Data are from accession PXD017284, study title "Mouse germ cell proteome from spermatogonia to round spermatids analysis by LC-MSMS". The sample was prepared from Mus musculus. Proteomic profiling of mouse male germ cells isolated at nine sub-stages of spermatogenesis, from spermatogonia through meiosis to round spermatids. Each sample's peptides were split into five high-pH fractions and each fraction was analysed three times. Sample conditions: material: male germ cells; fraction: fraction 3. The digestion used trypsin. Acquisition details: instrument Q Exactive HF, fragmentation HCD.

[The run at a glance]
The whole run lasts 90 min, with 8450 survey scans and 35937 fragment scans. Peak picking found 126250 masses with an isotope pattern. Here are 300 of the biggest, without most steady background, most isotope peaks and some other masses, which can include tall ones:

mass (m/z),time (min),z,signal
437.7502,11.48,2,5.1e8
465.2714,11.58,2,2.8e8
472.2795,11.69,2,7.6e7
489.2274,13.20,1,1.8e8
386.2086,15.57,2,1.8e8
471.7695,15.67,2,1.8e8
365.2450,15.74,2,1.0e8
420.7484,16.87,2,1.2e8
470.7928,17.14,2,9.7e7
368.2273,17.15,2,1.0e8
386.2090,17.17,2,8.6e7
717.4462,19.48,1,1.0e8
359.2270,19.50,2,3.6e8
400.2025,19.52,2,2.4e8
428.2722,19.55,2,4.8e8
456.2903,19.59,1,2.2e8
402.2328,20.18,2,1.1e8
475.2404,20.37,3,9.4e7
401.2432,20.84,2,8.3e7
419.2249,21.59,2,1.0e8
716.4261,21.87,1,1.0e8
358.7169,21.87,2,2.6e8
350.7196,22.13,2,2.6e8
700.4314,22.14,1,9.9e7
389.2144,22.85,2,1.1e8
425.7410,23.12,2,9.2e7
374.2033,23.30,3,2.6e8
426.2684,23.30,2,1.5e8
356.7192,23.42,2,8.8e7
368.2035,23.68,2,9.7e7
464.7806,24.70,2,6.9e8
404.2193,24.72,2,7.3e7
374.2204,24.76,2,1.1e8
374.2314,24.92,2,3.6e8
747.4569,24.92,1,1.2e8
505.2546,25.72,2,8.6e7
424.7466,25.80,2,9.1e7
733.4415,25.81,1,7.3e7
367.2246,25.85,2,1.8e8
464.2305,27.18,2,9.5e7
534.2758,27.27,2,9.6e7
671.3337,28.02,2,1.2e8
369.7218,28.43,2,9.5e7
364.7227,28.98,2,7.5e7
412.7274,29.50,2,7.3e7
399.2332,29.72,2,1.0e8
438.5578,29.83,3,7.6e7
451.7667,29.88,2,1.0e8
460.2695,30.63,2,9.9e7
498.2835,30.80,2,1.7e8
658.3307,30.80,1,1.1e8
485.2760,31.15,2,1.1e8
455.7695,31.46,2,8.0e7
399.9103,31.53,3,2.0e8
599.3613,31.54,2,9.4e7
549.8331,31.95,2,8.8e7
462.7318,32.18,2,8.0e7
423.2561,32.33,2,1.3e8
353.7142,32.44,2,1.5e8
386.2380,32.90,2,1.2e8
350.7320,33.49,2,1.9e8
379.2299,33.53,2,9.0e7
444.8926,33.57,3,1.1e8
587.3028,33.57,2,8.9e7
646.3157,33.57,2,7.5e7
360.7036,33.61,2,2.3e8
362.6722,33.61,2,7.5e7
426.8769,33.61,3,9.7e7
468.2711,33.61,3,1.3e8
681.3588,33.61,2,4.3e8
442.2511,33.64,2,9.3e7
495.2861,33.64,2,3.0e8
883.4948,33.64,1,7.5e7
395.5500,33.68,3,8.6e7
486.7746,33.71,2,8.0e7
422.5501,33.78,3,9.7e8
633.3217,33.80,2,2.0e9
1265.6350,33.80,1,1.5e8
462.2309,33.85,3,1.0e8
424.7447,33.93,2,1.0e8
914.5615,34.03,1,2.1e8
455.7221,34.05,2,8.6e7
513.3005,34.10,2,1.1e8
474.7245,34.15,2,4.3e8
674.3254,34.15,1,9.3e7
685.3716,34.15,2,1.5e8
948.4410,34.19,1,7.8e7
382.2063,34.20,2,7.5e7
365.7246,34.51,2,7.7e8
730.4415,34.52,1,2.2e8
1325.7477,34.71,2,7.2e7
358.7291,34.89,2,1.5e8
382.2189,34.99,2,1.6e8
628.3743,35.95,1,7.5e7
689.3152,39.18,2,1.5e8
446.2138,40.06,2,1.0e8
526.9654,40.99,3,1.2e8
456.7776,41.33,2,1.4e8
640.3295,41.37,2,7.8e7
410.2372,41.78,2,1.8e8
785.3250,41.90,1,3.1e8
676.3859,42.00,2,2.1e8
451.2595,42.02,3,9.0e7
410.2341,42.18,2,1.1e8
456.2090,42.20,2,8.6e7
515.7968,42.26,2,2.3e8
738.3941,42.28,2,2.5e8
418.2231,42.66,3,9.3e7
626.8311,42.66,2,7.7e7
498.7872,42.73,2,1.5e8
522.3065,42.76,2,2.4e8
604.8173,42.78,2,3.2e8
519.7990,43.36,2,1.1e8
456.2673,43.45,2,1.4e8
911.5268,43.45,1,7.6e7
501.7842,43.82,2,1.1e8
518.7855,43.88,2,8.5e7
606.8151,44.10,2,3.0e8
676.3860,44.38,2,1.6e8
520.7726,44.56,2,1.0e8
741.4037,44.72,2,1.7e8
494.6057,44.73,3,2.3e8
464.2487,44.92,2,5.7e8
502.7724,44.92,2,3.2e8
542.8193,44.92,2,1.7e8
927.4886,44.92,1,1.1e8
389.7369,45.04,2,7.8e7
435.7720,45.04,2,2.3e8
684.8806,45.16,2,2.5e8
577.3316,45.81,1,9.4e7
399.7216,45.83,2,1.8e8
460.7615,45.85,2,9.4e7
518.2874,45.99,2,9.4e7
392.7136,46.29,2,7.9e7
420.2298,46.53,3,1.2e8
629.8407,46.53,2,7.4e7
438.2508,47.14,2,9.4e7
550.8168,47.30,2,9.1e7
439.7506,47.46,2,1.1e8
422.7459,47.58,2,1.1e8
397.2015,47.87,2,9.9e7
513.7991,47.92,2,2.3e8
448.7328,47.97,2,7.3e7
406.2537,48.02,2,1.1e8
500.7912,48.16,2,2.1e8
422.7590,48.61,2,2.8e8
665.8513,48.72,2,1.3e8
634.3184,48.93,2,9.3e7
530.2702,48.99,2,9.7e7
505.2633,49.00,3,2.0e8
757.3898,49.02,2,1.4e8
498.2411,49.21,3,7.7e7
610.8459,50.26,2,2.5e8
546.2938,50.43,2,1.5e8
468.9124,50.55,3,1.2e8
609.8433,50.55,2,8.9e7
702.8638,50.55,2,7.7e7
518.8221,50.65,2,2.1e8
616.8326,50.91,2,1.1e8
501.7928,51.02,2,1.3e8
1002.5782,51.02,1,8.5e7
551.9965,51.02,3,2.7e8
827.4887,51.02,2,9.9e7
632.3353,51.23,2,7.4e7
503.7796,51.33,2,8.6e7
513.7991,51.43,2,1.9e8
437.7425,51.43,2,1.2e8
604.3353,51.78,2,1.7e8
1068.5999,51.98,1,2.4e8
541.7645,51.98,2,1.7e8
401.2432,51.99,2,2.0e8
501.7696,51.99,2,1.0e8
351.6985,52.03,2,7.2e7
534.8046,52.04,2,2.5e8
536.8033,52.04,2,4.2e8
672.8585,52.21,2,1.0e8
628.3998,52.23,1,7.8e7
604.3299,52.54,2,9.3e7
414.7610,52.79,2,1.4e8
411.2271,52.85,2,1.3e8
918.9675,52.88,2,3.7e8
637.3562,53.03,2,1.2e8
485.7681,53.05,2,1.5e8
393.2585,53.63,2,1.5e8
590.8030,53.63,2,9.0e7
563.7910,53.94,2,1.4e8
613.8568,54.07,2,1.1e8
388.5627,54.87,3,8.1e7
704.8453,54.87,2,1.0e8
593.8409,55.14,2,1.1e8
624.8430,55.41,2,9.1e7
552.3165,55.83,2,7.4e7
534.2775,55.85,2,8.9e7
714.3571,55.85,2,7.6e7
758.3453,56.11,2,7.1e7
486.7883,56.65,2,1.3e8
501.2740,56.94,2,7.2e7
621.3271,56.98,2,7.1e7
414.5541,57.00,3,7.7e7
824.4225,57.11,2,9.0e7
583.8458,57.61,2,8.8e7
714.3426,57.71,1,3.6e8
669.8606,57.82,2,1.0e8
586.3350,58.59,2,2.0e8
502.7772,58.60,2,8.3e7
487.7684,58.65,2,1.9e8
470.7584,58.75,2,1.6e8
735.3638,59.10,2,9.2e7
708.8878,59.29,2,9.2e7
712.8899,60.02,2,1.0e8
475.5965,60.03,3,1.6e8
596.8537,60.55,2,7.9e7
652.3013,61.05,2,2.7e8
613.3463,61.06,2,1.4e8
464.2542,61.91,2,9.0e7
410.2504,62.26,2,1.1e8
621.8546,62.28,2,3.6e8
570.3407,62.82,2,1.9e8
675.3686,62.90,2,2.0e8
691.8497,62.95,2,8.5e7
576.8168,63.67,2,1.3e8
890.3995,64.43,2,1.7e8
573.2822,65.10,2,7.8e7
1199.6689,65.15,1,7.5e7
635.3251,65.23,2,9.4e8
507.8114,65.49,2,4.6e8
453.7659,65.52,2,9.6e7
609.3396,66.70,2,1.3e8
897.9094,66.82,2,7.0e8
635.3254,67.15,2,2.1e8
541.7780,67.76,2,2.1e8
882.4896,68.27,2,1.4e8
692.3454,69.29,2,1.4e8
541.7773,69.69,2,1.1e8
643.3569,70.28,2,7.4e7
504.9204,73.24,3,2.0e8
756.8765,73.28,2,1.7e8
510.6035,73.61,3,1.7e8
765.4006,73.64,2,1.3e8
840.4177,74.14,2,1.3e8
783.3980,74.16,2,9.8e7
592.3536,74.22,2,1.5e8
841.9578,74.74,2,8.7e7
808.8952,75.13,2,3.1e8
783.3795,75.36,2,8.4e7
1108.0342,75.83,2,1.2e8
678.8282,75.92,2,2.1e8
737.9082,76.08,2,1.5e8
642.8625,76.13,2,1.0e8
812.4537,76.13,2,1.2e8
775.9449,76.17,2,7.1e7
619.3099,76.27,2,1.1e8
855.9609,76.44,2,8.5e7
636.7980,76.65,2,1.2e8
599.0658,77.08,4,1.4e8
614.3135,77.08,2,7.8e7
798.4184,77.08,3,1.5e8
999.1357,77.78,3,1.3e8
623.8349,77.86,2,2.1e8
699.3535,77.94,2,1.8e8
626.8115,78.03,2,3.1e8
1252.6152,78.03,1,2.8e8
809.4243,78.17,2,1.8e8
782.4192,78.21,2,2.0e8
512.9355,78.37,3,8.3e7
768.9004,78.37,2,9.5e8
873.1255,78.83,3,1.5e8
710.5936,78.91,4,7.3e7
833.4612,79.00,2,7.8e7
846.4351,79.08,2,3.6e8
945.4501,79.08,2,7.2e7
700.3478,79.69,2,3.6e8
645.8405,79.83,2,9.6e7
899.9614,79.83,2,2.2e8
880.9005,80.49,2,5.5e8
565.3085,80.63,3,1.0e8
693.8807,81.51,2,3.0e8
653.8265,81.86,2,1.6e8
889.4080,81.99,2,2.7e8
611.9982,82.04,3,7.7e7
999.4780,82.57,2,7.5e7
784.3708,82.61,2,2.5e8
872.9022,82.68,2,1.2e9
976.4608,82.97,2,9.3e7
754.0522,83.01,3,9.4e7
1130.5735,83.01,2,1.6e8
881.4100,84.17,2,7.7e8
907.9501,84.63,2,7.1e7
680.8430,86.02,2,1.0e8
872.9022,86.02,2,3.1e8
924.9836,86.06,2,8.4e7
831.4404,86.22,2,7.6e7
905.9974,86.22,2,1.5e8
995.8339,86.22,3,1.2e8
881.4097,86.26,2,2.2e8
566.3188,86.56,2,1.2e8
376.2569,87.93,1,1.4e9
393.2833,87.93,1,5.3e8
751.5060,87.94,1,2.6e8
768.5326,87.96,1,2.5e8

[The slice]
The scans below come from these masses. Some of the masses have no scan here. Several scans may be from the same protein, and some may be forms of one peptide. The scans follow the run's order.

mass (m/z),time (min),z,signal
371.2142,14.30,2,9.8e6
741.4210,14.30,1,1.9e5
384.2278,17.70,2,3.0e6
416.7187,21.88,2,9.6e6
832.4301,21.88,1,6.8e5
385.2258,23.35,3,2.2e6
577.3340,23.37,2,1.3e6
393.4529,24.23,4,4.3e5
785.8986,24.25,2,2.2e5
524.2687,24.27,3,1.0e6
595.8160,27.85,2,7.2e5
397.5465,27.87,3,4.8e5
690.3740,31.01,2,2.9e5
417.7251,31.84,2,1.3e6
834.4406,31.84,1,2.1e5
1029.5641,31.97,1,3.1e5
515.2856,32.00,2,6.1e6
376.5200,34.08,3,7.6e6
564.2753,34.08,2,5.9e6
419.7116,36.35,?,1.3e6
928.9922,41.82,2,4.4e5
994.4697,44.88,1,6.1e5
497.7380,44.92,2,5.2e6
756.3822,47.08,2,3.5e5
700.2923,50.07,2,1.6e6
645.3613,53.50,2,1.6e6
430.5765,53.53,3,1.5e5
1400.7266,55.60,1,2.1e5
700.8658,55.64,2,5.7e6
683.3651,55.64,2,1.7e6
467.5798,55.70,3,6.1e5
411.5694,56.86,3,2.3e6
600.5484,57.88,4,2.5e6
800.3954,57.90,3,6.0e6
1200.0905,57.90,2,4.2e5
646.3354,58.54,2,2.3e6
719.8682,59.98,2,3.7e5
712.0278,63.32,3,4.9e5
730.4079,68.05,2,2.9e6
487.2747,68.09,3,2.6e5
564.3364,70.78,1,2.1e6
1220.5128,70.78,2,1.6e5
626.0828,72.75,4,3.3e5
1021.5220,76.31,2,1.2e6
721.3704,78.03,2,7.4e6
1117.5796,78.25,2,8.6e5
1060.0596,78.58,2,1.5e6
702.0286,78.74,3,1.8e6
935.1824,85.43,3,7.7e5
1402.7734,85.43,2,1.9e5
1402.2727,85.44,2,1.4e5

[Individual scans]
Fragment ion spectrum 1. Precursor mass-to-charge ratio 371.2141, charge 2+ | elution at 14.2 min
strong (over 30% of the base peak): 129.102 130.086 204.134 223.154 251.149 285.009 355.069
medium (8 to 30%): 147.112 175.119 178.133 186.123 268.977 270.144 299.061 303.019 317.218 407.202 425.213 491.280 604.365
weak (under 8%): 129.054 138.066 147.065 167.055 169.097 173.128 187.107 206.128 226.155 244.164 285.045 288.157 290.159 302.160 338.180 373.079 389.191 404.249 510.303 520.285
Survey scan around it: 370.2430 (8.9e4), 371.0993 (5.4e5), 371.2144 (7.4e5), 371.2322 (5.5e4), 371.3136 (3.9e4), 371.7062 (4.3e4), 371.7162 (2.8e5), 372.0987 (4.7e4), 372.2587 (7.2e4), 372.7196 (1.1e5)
Suggested sequence: HLSSLGK [95%]
Source protein: Nucleolar pre-ribosomal-associated protein 1 (Urb1, Q571H0) (or a close relative)
Peak assignments: y1-H2O 129.102, b2 251.149, a2 223.154, y2 204.134, y1-NH3 130.086, y1 147.112, y5 491.280, y2-H2O 186.123, b4 425.213, y6 604.365, y3 317.218, b4-H2O 407.202, internal LSS-H2O 270.144, y2-NH3 187.107, y4 404.249, b3 338.180, b5-H2O 520.285, internal LSS 288.157

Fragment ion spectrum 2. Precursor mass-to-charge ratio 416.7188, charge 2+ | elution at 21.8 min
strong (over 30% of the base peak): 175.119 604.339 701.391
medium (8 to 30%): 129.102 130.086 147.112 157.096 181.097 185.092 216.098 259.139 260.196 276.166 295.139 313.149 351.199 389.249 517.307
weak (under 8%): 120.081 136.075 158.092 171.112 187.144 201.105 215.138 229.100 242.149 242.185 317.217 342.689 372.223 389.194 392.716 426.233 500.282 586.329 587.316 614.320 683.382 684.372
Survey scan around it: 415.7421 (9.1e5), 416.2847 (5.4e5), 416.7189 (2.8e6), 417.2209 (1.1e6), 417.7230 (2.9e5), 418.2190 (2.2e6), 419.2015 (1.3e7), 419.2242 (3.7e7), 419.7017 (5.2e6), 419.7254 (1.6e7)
Suggested sequence: MPSQITR [99%]
Source protein: OTU domain-containing protein 4 (Otud4, B2RRE7)
Peak assignments: y5 604.339, y6 701.391, y1 175.119, y4 517.307, y6++ 351.199, y3 389.249, internal PS-CO 157.096, internal SQ 216.098, y2 276.166, internal PSQ 313.149, internal PSQ-H2O 295.139, y2-NH3 259.139, internal PS 185.092, y4-NH3 500.282, y1-NH3 158.092, y5-NH3 587.316, y6-H2O 683.382, a2 201.105, y6-NH3 684.372, y5-H2O 586.329, internal IT-CO 187.144, y3-NH3 372.223, internal PSQI 426.233, b2 229.100, y6-NH3++ 342.689, internal IT 215.138, internal QI 242.149

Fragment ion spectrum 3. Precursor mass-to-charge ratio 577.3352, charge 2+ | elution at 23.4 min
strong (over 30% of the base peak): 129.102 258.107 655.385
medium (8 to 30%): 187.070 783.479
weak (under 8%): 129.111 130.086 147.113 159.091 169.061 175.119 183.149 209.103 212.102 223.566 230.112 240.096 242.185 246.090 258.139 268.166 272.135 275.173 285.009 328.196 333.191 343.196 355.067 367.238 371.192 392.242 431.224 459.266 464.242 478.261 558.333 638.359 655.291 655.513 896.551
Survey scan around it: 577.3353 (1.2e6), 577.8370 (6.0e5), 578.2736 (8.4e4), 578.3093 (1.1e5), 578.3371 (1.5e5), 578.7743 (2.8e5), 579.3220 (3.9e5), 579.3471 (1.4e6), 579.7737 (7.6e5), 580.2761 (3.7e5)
Suggested sequence: EGALKPVAVNR [99%]
Source protein: Isoform 3 of Rab GTPase-activating protein 1-like (Rabgap1l, A6H6A9-3) (or a close relative)
Peak assignments: y6 655.385, b3 258.107, y7 783.479, b2 187.070, b3-H2O 240.096, y1 175.119, internal LK 242.185, y6-NH3 638.359, a4 343.196, y5 558.333, y6++ 328.196, b4 371.192, y4 459.266, internal PVA 268.166, y2-NH3 272.135, imm R 129.111, b2-H2O 169.061, a3 230.112, y7++ 392.242

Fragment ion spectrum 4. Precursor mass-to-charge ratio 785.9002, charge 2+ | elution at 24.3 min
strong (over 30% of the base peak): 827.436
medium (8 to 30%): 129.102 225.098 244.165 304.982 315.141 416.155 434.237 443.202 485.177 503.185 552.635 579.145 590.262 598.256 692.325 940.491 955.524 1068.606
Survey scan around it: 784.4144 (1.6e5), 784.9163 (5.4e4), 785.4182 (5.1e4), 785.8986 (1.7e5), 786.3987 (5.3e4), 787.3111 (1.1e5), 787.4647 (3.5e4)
Suggested sequence: DYHSLKPSATAPQR [90%]
Source protein: Exportin-6 (Xpo6, Q924Z6)
Peak assignments: y8 827.436, y9 955.524, b3 416.155, b4-H2O 485.177, internal HS 225.098, y10 1068.606, b4 503.185, b5-H2O 598.256

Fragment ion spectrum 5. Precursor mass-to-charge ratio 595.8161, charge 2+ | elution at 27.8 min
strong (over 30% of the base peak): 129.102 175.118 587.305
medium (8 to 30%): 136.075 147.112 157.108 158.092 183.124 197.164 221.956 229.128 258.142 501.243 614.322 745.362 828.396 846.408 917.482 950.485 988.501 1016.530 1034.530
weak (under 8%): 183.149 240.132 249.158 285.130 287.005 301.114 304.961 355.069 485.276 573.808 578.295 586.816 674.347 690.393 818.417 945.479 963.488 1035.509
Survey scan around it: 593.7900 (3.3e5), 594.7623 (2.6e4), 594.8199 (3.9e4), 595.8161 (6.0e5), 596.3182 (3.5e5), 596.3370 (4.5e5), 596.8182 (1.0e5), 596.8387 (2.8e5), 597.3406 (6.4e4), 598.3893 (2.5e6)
Suggested sequence: RASGELMTVAR [99%]
Source protein: Glutamate--cysteine ligase catalytic subunit (Gclc, P97494)
Peak assignments: y1 175.118, precursor-NH3++ 587.305, y10 1034.530, y1-NH3 158.092, y2-NH3 229.128, b8 846.408, b6 614.322, a9 917.482, y1-H2O 157.108, b8-H2O 828.396, b5 501.243, b7 745.362, y9 963.488, b9 945.479, a8 818.417, y6 690.393, precursor-H2O++ 586.816

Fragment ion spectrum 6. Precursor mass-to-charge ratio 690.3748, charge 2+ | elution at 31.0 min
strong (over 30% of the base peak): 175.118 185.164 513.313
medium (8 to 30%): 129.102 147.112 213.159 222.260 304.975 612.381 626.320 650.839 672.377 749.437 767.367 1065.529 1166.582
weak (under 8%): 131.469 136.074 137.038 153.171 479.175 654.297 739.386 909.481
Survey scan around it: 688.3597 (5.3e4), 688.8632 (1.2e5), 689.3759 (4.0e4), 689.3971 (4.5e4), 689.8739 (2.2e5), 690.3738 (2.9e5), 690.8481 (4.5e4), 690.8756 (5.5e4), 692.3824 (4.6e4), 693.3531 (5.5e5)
Suggested sequence: not identified

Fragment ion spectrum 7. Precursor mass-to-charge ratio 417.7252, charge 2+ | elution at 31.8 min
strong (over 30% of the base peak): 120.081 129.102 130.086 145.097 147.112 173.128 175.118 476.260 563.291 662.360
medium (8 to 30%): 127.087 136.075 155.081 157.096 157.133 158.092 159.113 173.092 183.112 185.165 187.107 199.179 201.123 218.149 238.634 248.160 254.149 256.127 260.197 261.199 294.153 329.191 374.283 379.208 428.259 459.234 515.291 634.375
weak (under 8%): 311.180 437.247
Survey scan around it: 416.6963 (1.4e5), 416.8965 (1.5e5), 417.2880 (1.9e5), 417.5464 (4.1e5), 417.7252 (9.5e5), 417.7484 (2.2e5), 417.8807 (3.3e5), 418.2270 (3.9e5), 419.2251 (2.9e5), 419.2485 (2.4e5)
Suggested sequence: ATVSPGRF [99%]
Source protein: Transmembrane protein 177 (Tmem177, Q8BPE4)
Peak assignments: y5 563.291, internal TV-CO 173.128, y4 476.260, y6 662.360, a2 145.097, imm F 120.081, b2 173.092, b2-H2O 155.081, y4++ 238.634, internal TV 201.123, b3-H2O 254.149, y4-NH3 459.234, internal VS 187.107, y3 379.208, internal VS-CO 159.113, internal TV-H2O 183.112, internal PGR 311.180

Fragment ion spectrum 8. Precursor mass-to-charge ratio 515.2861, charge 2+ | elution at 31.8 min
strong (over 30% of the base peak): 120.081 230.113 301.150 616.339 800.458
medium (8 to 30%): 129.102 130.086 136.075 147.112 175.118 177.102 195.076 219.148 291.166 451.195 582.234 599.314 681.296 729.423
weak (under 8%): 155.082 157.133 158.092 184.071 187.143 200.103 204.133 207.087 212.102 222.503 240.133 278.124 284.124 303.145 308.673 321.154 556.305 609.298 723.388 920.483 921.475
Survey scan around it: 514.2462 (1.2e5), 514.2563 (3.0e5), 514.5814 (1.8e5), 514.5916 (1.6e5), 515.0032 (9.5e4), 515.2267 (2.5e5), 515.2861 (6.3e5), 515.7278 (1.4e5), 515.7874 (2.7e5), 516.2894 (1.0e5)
Suggested sequence: TQAIPGSSLR [90%]
Source protein: Fidgetin-like protein 1 (Fignl1, Q8BPY9)
Peak assignments: y6 616.339, b2 230.113, b3 301.150, y8 800.458, y1 175.118, y6-NH3 599.314, y7 729.423, y1-NH3 158.092, b3-NH3 284.124, b2-H2O 212.102, internal PG 155.082, y6++ 308.673, internal QA 200.103

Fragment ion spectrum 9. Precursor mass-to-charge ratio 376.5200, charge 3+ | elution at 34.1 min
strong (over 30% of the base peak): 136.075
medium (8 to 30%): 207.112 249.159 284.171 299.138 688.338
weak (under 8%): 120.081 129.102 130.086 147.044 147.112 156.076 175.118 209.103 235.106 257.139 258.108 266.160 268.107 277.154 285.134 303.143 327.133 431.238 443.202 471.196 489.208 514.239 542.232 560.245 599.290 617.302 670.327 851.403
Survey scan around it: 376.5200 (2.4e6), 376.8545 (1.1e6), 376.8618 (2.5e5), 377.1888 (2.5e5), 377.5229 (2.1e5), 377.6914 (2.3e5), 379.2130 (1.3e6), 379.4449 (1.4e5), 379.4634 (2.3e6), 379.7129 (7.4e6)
Suggested sequence: LYYAGEFHK [99%]
Source protein: 1-phosphatidylinositol 3-phosphate 5-kinase (Pikfyve, Q9Z1T6)
Peak assignments: imm Y 136.075, internal YY-CO 299.138, y6 688.338, internal YA-CO 207.112, y2 284.171, a2 249.159, y5 617.302, imm F 120.081, y2-H2O 266.160, internal FH 285.134, y3 431.238, y1-H2O 129.102, y1 147.112, y7 851.403, internal YA 235.106, y1-NH3 130.086, internal FH-CO 257.139, internal GEFH 471.196, internal YY 327.133, y6-H2O 670.327, b2 277.154, internal AGE 258.108, y5-H2O 599.290

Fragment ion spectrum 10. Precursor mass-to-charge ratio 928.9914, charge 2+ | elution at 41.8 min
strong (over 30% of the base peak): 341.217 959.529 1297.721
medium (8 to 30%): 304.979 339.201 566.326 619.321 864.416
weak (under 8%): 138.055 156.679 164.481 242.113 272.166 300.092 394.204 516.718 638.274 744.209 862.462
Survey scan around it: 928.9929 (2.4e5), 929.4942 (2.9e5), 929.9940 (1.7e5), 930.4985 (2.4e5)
Suggested sequence: TATGTQPLQPPQAPQPPK [90%]
Source protein: Isoform 3 of Rab GTPase-activating protein 1-like (Rabgap1l, A6H6A9-3)
Peak assignments: y9 959.529, y3 341.217, y12 1297.721, internal PPQAPQ 619.321, internal QPL 339.201, y5 566.326, y8 862.462, internal PPQA 394.204

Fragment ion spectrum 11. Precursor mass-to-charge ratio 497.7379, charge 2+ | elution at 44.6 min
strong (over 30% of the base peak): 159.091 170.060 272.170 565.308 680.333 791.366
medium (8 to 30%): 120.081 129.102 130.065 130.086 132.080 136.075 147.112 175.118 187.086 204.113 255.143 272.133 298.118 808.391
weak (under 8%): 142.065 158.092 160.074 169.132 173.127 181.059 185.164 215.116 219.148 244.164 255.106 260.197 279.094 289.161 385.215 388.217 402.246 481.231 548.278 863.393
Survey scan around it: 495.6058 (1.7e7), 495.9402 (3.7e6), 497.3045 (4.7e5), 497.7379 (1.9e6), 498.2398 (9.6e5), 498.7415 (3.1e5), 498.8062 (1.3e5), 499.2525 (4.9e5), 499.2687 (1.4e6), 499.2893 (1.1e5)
Suggested sequence: WQDYLNR [99%]
Source protein: Histone-lysine N-methyltransferase SUV39H2 (Suv39h2, Q9EQQ0)
Peak assignments: imm W 159.091, y6-NH3 791.366, y5 680.333, y4 565.308, y1 175.118, y6 808.391, imm Y 136.075, b2-NH3 298.118, y2-NH3 272.133, y3 402.246, y2 289.161, y1-NH3 158.092, internal DY 279.094, y4-NH3 548.278, y3-NH3 385.215

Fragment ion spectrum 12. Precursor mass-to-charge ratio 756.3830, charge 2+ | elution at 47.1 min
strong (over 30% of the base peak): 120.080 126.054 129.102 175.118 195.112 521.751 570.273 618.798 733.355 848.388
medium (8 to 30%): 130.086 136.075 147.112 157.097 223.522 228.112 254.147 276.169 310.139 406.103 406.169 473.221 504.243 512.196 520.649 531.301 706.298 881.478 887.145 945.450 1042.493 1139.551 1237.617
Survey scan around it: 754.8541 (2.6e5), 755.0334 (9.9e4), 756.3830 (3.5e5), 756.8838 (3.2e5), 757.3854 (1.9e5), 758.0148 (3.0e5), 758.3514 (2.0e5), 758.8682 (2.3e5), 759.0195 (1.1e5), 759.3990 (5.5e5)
Suggested sequence: FKPPPPN[Deamidated]SDIGWR [98%]
Source protein: Glutamate--cysteine ligase catalytic subunit (Gclc, P97494)
Peak assignments: y9++ 521.751, y10++ 570.273, y11++ 618.798, y6 733.355, y7 848.388, y1 175.118, internal PP 195.112, imm F 120.080, y4 531.301, y9 1042.493, y8 945.450, y10 1139.551, internal PPPPN[Deamidated] 504.243, internal PPN[Deamidated] 310.139, y8++ 473.221, internal PPN[Deamidated]SD 512.196, b2 276.169

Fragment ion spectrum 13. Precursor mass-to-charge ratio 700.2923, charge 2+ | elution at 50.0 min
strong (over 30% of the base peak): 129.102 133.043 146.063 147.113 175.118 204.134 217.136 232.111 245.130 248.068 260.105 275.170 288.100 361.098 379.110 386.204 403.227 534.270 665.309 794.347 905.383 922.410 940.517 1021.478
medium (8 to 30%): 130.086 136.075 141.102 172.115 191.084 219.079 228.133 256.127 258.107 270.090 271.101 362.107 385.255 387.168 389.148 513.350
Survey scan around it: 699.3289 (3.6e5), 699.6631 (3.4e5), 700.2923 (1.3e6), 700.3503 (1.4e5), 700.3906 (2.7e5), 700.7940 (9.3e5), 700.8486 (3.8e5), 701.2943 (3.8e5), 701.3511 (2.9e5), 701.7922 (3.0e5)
Suggested sequence: MSC[Carbamidomethyl]VQEMMQAGK [99%]
Source protein: Fidgetin-like protein 1 (Fignl1, Q8BPY9)
Peak assignments: imm C(cam) 133.043, b3-H2O 361.098, internal C[Carbamidomethyl]V-CO 232.111, y1-H2O 129.102, y8 922.410, y8-NH3 905.383, y3 275.170, y6 665.309, y2 204.134, internal C[Carbamidomethyl]V 260.105, y7 794.347, y5 534.270, b3 379.110, y1 147.113, internal SC[Carbamidomethyl] 248.068, y4 403.227, y4-NH3 386.204, y9 1021.478, a2 191.084, y1-NH3 130.086, b2 219.079, internal VQ 228.133, internal QEM 389.148, internal QE 258.107

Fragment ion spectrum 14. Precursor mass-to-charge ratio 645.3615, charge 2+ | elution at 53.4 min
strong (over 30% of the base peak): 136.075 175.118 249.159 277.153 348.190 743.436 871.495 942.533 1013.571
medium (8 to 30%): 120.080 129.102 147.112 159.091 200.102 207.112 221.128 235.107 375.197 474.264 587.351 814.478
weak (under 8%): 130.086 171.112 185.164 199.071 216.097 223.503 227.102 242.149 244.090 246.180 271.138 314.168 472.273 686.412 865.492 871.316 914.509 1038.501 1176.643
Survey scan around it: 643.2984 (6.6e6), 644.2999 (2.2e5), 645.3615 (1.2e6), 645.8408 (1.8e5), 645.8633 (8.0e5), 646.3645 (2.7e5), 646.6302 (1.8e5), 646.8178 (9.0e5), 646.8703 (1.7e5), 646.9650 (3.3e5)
Suggested sequence: LYAAGAGVLVAER [99%]
Source protein: NF-kappa-B inhibitor beta (Nfkbib, Q60778)
Peak assignments: imm Y 136.075, a2 249.159, y11 1013.571, b2 277.153, y9 871.495, y10 942.533, y7 743.436, y1 175.118, b3 348.190, y5 587.351, y8 814.478, y4 474.264, y3 375.197, internal YA 235.107, internal AAG 200.102, internal YA-CO 207.112, internal VA 171.112, y12 1176.643, y6 686.412, internal AAGA 271.138

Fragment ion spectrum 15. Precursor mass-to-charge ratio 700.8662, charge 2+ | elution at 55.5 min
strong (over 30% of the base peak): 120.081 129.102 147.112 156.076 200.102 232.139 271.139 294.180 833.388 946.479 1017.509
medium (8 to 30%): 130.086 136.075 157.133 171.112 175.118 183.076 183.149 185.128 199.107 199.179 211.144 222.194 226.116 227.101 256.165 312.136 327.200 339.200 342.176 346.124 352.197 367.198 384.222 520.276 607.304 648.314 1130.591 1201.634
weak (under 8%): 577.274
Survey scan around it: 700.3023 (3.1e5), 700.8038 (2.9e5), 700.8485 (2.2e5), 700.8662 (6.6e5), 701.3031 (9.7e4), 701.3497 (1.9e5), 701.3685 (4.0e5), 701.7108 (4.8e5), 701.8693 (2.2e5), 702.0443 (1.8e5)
Suggested sequence: AQAIAIGQAMVDGR [99%]
Source protein: 1-phosphatidylinositol 3-phosphate 5-kinase (Pikfyve, Q9Z1T6)
Peak assignments: b3 271.139, b2 200.102, y8 833.388, y2 232.139, y10 1017.509, y9 946.479, y1 175.118, y12 1201.634, b2-NH3 183.076, internal AI-CO 157.133, internal IG 171.112, internal AI 185.128, internal AIA 256.165, y11 1130.591, b4 384.222, y6 648.314, b4-NH3 367.198, y5 577.274

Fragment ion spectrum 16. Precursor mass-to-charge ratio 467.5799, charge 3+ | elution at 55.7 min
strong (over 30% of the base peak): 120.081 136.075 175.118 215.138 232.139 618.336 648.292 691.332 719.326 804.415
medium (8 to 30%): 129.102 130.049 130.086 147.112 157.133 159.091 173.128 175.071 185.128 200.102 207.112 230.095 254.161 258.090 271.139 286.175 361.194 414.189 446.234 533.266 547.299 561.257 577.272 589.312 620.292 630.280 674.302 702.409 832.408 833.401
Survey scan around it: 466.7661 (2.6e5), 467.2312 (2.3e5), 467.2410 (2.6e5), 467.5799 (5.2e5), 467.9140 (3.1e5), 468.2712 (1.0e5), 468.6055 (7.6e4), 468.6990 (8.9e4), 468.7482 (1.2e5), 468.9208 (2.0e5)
Same neutral mass as scan 15, at another charge and at about the same time. Shared peaks include scan 15's b2, b3, y1, y2 and y5.
Suggested sequence: AQAIAIGQAMVDGR [90%]
Source protein: 1-phosphatidylinositol 3-phosphate 5-kinase (Pikfyve, Q9Z1T6)
Peak assignments: y2 232.139, y1 175.118, y4 446.234, b2 200.102, y5 577.272, b3 271.139

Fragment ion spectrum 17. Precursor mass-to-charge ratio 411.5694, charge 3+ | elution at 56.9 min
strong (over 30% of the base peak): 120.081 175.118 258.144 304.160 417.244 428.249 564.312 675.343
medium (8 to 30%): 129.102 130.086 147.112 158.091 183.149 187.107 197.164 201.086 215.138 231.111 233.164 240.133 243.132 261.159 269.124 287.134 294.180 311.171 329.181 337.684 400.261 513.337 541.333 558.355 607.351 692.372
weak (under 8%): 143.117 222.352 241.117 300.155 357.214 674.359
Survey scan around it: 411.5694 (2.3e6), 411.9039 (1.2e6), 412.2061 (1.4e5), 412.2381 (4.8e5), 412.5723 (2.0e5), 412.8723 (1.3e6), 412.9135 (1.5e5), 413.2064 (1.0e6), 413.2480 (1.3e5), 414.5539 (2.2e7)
Suggested sequence: KEAVIQFLER [99%]
Source protein: Nucleolar pre-ribosomal-associated protein 1 (Urb1, Q571H0)
Peak assignments: imm F 120.081, y4 564.312, y1 175.118, b4 428.249, y3 417.244, y5-NH3 675.343, b2 258.144, y2 304.160, b5 541.333, y5 692.372, internal FL-CO 233.164, b2-H2O 240.133, y2-NH3 287.134, a5 513.337, b3 329.181, y1-NH3 158.091, internal FL 261.159, internal EA 201.086, internal LE 243.132, internal LE-CO 215.138, y5-H2O++ 337.684, b3-H2O 311.171, internal EAV 300.155, b2-NH3 241.117, y5-H2O 674.359

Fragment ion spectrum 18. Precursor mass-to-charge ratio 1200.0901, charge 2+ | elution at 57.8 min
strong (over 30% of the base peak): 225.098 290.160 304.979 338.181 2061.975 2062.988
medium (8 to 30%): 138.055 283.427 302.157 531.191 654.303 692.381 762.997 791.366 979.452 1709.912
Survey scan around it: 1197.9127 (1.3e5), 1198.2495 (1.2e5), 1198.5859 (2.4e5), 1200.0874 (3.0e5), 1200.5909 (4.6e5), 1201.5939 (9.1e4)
Suggested sequence: HSLPSGLGLSETQITSHGFDSTK [90%]
Source protein: Arfaptin-1 (Arfip1, G5E8V9)
Peak assignments: b2 225.098, b3 338.181, y20 isotope 2062.988, y20 2061.975, y7 791.366, y6 654.303, b7 692.381, y9 979.452

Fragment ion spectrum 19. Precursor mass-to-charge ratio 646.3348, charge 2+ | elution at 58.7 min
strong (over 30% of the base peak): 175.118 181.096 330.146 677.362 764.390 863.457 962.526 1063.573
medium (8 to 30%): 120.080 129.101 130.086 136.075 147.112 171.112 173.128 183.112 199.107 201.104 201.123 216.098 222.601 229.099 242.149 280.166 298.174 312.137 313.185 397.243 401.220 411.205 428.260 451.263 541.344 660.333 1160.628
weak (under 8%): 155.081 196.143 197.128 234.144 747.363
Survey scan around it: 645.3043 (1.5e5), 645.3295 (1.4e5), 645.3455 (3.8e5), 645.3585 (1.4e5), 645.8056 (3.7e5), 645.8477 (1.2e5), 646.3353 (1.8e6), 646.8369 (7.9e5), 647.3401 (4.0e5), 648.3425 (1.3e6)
Suggested sequence: MPTVVSPELYR [99%]
Source protein: 1-phosphatidylinositol 3-phosphate 5-kinase (Pikfyve, Q9Z1T6)
Peak assignments: y7 863.457, y6 764.390, y9 1063.573, y8 962.526, y5 677.362, b3 330.146, internal PT-H2O 181.096, y1 175.118, b3-H2O 312.137, internal PT 199.107, internal TV-CO 173.128, y10 1160.628, imm Y 136.075, internal PT-CO 171.112, internal PTV-H2O 280.166, internal PTV 298.174, b2 229.099, internal TV 201.123, a2 201.104, y3 451.263, internal TV-H2O 183.112, internal PTVV 397.243, b4-H2O 411.205, y5-NH3 660.333, y6-NH3 747.363

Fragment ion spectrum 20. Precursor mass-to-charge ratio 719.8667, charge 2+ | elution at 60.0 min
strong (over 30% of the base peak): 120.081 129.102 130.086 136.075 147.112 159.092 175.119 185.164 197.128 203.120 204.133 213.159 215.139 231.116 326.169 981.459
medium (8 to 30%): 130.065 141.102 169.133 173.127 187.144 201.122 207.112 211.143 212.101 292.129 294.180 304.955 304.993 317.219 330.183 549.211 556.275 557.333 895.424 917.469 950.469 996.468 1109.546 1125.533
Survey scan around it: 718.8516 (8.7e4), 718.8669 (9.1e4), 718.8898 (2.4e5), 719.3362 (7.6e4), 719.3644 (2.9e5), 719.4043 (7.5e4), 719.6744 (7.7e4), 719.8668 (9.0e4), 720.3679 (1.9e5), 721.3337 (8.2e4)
Suggested sequence: no reliable match

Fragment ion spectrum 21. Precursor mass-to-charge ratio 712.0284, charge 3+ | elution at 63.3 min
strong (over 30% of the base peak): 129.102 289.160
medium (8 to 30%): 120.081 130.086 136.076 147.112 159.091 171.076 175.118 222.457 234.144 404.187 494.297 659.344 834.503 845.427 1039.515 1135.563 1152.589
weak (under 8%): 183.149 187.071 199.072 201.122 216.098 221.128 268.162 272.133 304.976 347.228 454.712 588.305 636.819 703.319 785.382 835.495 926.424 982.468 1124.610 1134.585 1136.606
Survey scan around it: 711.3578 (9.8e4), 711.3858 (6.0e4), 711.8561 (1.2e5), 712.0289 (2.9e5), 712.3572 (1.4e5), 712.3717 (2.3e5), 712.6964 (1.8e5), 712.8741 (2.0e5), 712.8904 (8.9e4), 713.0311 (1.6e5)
Suggested sequence: QPDRENVSLLHWAAIN[Deamidated]NR [99%]
Source protein: Palmitoyltransferase ZDHHC13 (Zdhhc13, Q9CWU2)
Peak assignments: y2 289.160, b10 1152.589, y7 845.427, y6 659.344, y1 175.118, y3 404.187, b9 1039.515, imm W 159.091, b10-NH3 1135.563, y2-NH3 272.133, y5 588.305, b10-H2O 1134.585, b8 926.424, internal SL 201.122, b11-NH3++ 636.819, b8-H2O++ 454.712, y8 982.468

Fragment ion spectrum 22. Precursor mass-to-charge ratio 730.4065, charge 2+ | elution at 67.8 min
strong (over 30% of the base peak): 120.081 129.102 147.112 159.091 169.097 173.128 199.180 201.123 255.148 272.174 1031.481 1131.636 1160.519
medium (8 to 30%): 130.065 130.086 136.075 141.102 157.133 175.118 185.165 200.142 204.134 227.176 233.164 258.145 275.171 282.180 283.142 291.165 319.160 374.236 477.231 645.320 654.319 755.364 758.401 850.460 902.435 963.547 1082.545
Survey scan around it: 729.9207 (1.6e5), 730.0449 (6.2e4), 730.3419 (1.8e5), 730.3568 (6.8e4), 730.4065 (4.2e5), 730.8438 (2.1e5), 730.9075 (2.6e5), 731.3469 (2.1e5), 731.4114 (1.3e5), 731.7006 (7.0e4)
Suggested sequence: SLQPAIAEYIVQK [99%]
Source protein: Histone-lysine N-methyltransferase SUV39H2 (Suv39h2, Q9EQQ0)
Peak assignments: a2 173.128, y1-H2O 129.102, b2 201.123, y10 1131.636, y1 147.112, internal PAIAEY 645.320, imm Y 136.075, y7 850.460, internal PAI 282.180, y3 374.236, y1-NH3 130.086, y2-NH3 258.145, internal IAEY 477.231, y8 963.547, y2 275.171
Looks chimeric with: WLEEFTTQYSR [z=2] - y1 175.118, y5 654.319, y6 755.364, y7 902.435, y8 1031.481, y9 1160.519

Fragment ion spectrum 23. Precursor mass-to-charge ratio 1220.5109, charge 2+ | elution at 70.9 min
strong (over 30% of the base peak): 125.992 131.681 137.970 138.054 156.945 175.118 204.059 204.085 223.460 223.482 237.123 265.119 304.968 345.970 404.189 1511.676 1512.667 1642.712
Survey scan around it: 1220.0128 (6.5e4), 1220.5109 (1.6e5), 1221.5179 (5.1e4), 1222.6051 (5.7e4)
Suggested sequence: TYMSENAMGSTMVEEQFVGGDR at M+1 [60%]
Source protein: GPI-anchor transamidase component GPAA1 (Gpaa1, Q9WTK3), if the peptide is right
Peak assignments: y4 404.189, y14 isotope 1512.667, y14 1511.676, y15 1642.712, a2 237.123, y1 175.118, b2 265.119

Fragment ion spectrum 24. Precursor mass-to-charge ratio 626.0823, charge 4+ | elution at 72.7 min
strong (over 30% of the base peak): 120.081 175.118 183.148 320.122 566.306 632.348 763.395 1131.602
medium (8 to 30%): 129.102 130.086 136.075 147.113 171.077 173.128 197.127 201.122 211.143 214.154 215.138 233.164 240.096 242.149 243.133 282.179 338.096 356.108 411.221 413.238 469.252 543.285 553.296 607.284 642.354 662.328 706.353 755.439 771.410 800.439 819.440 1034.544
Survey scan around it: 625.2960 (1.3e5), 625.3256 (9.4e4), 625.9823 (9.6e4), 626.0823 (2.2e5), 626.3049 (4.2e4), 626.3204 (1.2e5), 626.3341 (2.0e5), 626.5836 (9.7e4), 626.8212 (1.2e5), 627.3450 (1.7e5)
Suggested sequence: QILESLSTSPLAEPPHFVEHIR at M+1 [90%]
Source protein: Protein N-terminal asparagine amidohydrolase (Ntan1, Q64311)
Peak assignments: imm F 120.081, y9++ 566.306, y1 175.118, y9 1131.602, y6 800.439, b2 242.149, a2 214.154, y8 1034.544, internal PLAE 411.221, internal PLA 282.179, b5-H2O 553.296, y7++ 469.252

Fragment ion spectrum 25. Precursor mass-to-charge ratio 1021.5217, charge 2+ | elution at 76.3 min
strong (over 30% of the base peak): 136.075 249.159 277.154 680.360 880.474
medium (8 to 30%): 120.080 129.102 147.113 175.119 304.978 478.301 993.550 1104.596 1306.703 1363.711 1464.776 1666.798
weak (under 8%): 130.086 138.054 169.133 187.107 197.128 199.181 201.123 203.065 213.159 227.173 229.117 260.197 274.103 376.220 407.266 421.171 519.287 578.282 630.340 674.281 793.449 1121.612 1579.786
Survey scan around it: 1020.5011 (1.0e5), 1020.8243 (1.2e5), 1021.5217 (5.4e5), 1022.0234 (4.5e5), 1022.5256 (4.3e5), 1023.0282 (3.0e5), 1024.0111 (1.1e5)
Suggested sequence: YLVSDTGGQQLSISDAFIK [99%]
Source protein: 1-phosphatidylinositol 3-phosphate 5-kinase (Pikfyve, Q9Z1T6)
Peak assignments: b2 277.154, a2 249.159, imm Y 136.075, y8 880.474, y6 680.360, y13 1363.711, imm F 120.080, y1 147.113, y9 993.550, y16 1666.798, y1-H2O 129.102, y4 478.301, y10-NH3 1104.596, y12 1306.703, y14 1464.776, y1-NH3 130.086, internal LS 201.123, y2 260.197, y3 407.266, y10 1121.612, internal SD 203.065, internal VS 187.107, y15 1579.786, y7 793.449, internal LV 213.159, internal DTG 274.103, internal SDAF 421.171, b5 578.282, b3 376.220

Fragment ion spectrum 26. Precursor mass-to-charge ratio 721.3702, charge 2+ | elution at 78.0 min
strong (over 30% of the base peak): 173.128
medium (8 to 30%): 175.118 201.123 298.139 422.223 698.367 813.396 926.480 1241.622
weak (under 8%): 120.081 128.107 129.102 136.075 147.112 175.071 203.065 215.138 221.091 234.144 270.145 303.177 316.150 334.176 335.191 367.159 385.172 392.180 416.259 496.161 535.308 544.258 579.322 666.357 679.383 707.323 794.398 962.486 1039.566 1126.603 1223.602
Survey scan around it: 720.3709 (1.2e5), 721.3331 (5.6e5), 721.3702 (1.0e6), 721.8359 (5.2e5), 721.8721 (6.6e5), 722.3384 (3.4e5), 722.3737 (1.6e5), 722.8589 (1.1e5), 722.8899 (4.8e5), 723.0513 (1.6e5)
Suggested sequence: SIN[Deamidated]SILDYISTSK [99%]
Source protein: COP9 signalosome complex subunit 2 (Cops2, P61202)
Peak assignments: a2 173.128, y11 1241.622, y4 422.223, y8 926.480, y7 813.396, b2 201.123, y6 698.367, b3-H2O 298.139, y5 535.308, imm Y 136.075, y9 1039.566, b3 316.150, y3 335.191, internal LDY 392.180, y1-H2O 129.102, y2 234.144, internal N[Deamidated]S-CO 175.071, y1 147.112, y10 1126.603, internal N[Deamidated]S 203.065, y11-H2O 1223.602, b4-H2O 385.172

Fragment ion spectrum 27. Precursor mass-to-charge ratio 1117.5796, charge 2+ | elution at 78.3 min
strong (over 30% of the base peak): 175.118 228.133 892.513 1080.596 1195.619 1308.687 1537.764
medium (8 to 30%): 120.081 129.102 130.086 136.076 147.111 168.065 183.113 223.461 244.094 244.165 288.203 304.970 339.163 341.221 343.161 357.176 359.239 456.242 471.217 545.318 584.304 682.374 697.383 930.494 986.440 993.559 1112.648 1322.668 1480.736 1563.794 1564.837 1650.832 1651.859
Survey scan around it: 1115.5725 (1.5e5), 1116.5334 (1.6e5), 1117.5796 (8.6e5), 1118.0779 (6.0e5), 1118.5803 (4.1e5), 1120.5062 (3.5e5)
Suggested sequence: GAVIDQLGGDLN[Deamidated]STPLHWAIR [99%]
Source protein: Palmitoyltransferase ZDHHC13 (Zdhhc13, Q9CWU2)
Peak assignments: y9 1080.596, y14 1537.764, b3 228.133, y10 1195.619, y1 175.118, y11 1308.687, y7 892.513, internal DQ 244.094, y3 359.239, y4 545.318, internal IDQ 357.176, y2 288.203, y15 1650.832, y8 993.559, y5 682.374, y13 1480.736, b5 456.242, b4 341.221, b7 697.383, b6 584.304, internal LGGD 343.161

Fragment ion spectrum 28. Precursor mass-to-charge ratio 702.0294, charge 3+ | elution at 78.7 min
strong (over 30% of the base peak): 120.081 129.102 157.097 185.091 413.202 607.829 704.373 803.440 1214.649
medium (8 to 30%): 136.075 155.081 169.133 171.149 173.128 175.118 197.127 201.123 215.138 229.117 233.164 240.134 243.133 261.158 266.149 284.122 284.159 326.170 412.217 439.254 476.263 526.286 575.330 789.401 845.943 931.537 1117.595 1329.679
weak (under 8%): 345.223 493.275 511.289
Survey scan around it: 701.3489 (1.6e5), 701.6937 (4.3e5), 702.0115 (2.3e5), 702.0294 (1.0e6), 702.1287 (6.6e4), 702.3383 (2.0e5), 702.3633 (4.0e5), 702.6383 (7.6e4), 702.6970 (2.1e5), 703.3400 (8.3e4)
Suggested sequence: SPVELFTDPGEKVEVMLGR at M+1 [99%]
Source protein: RIKEN cDNA 1700013H16 gene (1700013H16Rik, Q9DAC5)
Peak assignments: y11++ 607.829, y11 1214.649, b2 185.091, y7 803.440, y6 704.373, imm F 120.081, a2 157.097, b4 413.202, internal PV-CO 169.133, b3 284.159, internal PGE 284.122, y5 575.330, y8 931.537, internal PVE 326.170, internal PV 197.127, internal VE 229.117, internal PGEK 412.217, internal VE-CO 201.123, b3-H2O 266.149, internal LF-CO 233.164, y10 1117.595, y1 175.118, y4 476.263, internal EL-CO 215.138, internal PG 155.081, internal LF 261.158, b5 526.286, y14++ 789.401, internal EL 243.133, internal PVEL 439.254, y12 1329.679, y15++ 845.943, internal PGEKV 511.289, y3 345.223

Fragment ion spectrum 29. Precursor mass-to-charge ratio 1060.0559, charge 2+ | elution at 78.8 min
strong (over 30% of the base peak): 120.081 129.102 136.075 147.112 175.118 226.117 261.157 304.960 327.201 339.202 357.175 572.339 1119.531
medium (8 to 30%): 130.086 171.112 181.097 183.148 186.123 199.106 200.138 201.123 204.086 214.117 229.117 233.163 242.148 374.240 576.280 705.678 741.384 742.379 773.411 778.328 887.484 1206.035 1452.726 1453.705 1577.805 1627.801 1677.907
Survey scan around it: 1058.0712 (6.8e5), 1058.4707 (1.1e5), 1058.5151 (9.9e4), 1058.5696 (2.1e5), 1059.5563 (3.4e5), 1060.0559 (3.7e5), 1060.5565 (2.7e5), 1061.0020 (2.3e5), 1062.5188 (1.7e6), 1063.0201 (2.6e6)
Suggested sequence: KAFNDSDIIDILSNPTLNK at M+1 [99%]
Source protein: Fidgetin-like protein 1 (Fignl1, Q8BPY9)
Peak assignments: y1-H2O 129.102, y2 261.157, y5 572.339, imm F 120.081, y1 147.112, b10 1119.531, b2 200.138, b7 778.328, y3 374.240, b5 576.280, y7 773.411, y1-NH3 130.086

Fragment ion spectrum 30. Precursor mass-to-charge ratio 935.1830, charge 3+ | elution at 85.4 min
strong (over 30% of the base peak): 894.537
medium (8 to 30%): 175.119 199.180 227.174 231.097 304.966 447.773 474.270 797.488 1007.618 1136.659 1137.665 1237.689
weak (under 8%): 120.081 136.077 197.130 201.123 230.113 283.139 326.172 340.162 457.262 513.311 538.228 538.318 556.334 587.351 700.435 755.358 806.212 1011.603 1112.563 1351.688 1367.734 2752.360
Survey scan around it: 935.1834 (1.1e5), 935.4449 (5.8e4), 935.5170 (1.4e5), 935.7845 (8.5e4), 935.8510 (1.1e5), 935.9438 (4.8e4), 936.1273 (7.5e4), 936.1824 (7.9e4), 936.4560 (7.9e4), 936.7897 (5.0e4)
Suggested sequence: LLVTELTQLSGPGQETELPPLLGLER [90%]
Source protein: HAUS augmin-like complex subunit 4 (Haus4, Q8BFT2)
Peak assignments: y8 894.537, y8++ 447.773, b2 227.174, y9 1007.618, a2 199.180, internal TE 231.097, y7 797.488, y10 1136.659, b11-H2O 1137.665, y1 175.119, y4 474.270, internal PGQ 283.139, internal VT 201.123, y5 587.351, b5 556.334, b5-H2O 538.318, internal GPGQ 340.162, b9 1011.603, internal TQ 230.113, y6 700.435

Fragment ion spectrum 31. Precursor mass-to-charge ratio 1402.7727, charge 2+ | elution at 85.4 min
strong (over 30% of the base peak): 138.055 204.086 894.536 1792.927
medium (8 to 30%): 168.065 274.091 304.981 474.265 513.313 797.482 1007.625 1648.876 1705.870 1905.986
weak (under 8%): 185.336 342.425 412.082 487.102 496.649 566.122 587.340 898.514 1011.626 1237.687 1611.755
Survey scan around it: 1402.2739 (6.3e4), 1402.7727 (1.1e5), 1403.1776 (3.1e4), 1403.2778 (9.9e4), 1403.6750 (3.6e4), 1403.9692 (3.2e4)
Suggested sequence: LLVTELTQLSGPGQETELPPLLGLER at M+1 [90%]
Source protein: HAUS augmin-like complex subunit 4 (Haus4, Q8BFT2)
Peak assignments: y8 894.536, y17 1792.927, y16 1705.870, y15 1648.876, y4 474.265, y9 1007.625, y18 1905.986, y7 797.482, b8 898.514, y11 1237.687, y5 587.340

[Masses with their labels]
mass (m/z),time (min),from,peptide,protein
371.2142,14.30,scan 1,HLSSLGK,Urb1 (or a close relative)
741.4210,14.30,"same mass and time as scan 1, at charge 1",HLSSLGK,Urb1 (or a close relative)
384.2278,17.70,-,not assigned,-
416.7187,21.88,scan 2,MPSQITR,Otud4
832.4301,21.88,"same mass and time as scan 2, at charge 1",MPSQITR,Otud4
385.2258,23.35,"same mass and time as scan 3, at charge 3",EGALKPVAVNR,Rabgap1l (or a close relative)
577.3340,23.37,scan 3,EGALKPVAVNR,Rabgap1l (or a close relative)
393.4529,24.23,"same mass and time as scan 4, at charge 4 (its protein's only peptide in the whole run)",DYHSLKPSATAPQR,Xpo6 (rests on one peptide)
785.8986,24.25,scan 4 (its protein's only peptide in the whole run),DYHSLKPSATAPQR,Xpo6 (rests on one peptide)
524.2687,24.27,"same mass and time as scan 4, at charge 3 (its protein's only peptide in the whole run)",DYHSLKPSATAPQR,Xpo6 (rests on one peptide)
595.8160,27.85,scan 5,RASGELMTVAR,Gclc
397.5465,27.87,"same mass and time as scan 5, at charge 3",RASGELMTVAR,Gclc
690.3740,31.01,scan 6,not assigned,-
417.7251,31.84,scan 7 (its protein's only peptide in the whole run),ATVSPGRF,Tmem177 (rests on one peptide)
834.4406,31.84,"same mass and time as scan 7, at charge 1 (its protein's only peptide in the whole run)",ATVSPGRF,Tmem177 (rests on one peptide)
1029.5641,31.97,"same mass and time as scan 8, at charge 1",TQAIPGSSLR,Fignl1
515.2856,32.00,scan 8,TQAIPGSSLR,Fignl1
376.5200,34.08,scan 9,LYYAGEFHK,Pikfyve
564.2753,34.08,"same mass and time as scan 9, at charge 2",LYYAGEFHK,Pikfyve
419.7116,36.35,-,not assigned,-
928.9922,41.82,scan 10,TATGTQPLQPPQAPQPPK,Rabgap1l
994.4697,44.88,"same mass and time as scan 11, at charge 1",WQDYLNR,Suv39h2
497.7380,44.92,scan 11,WQDYLNR,Suv39h2
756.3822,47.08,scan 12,FKPPPPN[Deamidated]SDIGWR,Gclc
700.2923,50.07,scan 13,MSC[Carbamidomethyl]VQEMMQAGK,Fignl1
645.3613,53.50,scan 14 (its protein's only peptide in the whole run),LYAAGAGVLVAER,Nfkbib (rests on one peptide)
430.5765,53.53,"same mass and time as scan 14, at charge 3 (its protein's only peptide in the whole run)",LYAAGAGVLVAER,Nfkbib (rests on one peptide)
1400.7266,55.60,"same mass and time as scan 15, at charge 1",AQAIAIGQAMVDGR,Pikfyve
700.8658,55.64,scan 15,AQAIAIGQAMVDGR,Pikfyve
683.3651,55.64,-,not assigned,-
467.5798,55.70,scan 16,AQAIAIGQAMVDGR,Pikfyve
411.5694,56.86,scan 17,KEAVIQFLER,Urb1
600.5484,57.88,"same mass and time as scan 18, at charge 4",HSLPSGLGLSETQITSHGFDSTK,Arfip1
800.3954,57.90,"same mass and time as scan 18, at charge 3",HSLPSGLGLSETQITSHGFDSTK,Arfip1
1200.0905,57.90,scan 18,HSLPSGLGLSETQITSHGFDSTK,Arfip1
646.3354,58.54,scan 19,MPTVVSPELYR,Pikfyve
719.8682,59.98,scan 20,not assigned,-
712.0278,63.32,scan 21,QPDRENVSLLHWAAIN[Deamidated]NR,Zdhhc13
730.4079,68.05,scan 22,SLQPAIAEYIVQK,Suv39h2
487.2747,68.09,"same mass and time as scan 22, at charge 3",SLQPAIAEYIVQK,Suv39h2
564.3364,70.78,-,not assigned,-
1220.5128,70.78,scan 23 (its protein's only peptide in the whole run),TYMSENAMGSTMVEEQFVGGDR at M+1 (uncertain),"Gpaa1, if the peptide is right (rests on one peptide)"
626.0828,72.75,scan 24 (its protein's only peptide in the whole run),QILESLSTSPLAEPPHFVEHIR at M+1,Ntan1 (rests on one peptide)
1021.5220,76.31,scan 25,YLVSDTGGQQLSISDAFIK,Pikfyve
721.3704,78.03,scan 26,SIN[Deamidated]SILDYISTSK,Cops2
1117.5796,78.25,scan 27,GAVIDQLGGDLN[Deamidated]STPLHWAIR,Zdhhc13
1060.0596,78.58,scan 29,KAFNDSDIIDILSNPTLNK at M+1,Fignl1
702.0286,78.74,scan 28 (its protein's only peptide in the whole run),SPVELFTDPGEKVEVMLGR at M+1,RIKEN cDNA 1700013H16 gene (Q9DAC5) (rests on one peptide)
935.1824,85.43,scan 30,LLVTELTQLSGPGQETELPPLLGLER,Haus4
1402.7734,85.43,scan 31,LLVTELTQLSGPGQETELPPLLGLER at M+1,Haus4
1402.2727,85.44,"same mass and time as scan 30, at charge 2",LLVTELTQLSGPGQETELPPLLGLER,Haus4

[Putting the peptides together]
- Scans 1 and 17: 2 peptides of Nucleolar pre-ribosomal-associated protein 1 (Urb1, Q571H0). These scans cover residues 693-702 and 1147-1153 of its 2274 residues. 1 of the peptides could also come from a close relative.
- Scans 3 and 10: 2 peptides of Isoform 3 of Rab GTPase-activating protein 1-like (Rabgap1l, A6H6A9-3). These scans cover residues 270-280 and 350-367 of its 370 residues. 1 of the peptides could also come from a close relative.
- Scans 5 and 12: 2 peptides of Glutamate--cysteine ligase catalytic subunit (Gclc, P97494). These scans cover residues 411-423 and 565-575 of its 637 residues.
- Scans 8, 13 and 29: 3 peptides of Fidgetin-like protein 1 (Fignl1, Q8BPY9). These scans cover residues 119-130, 180-189 and 267-285 of its 683 residues.
- Scans 9, 15, 16, 19 and 25: 4 peptides of 1-phosphatidylinositol 3-phosphate 5-kinase (Pikfyve, Q9Z1T6). These scans cover residues 404-417, 547-565, 1823-1831 and 2062-2072 of its 2097 residues.
- Scans 11 and 22: 2 peptides of Histone-lysine N-methyltransferase SUV39H2 (Suv39h2, Q9EQQ0). These scans cover residues 185-197 and 207-213 of its 477 residues.
- Scans 21 and 27: 2 peptides of Palmitoyltransferase ZDHHC13 (Zdhhc13, Q9CWU2). These scans cover residues 77-94 and 105-125 of its 622 residues.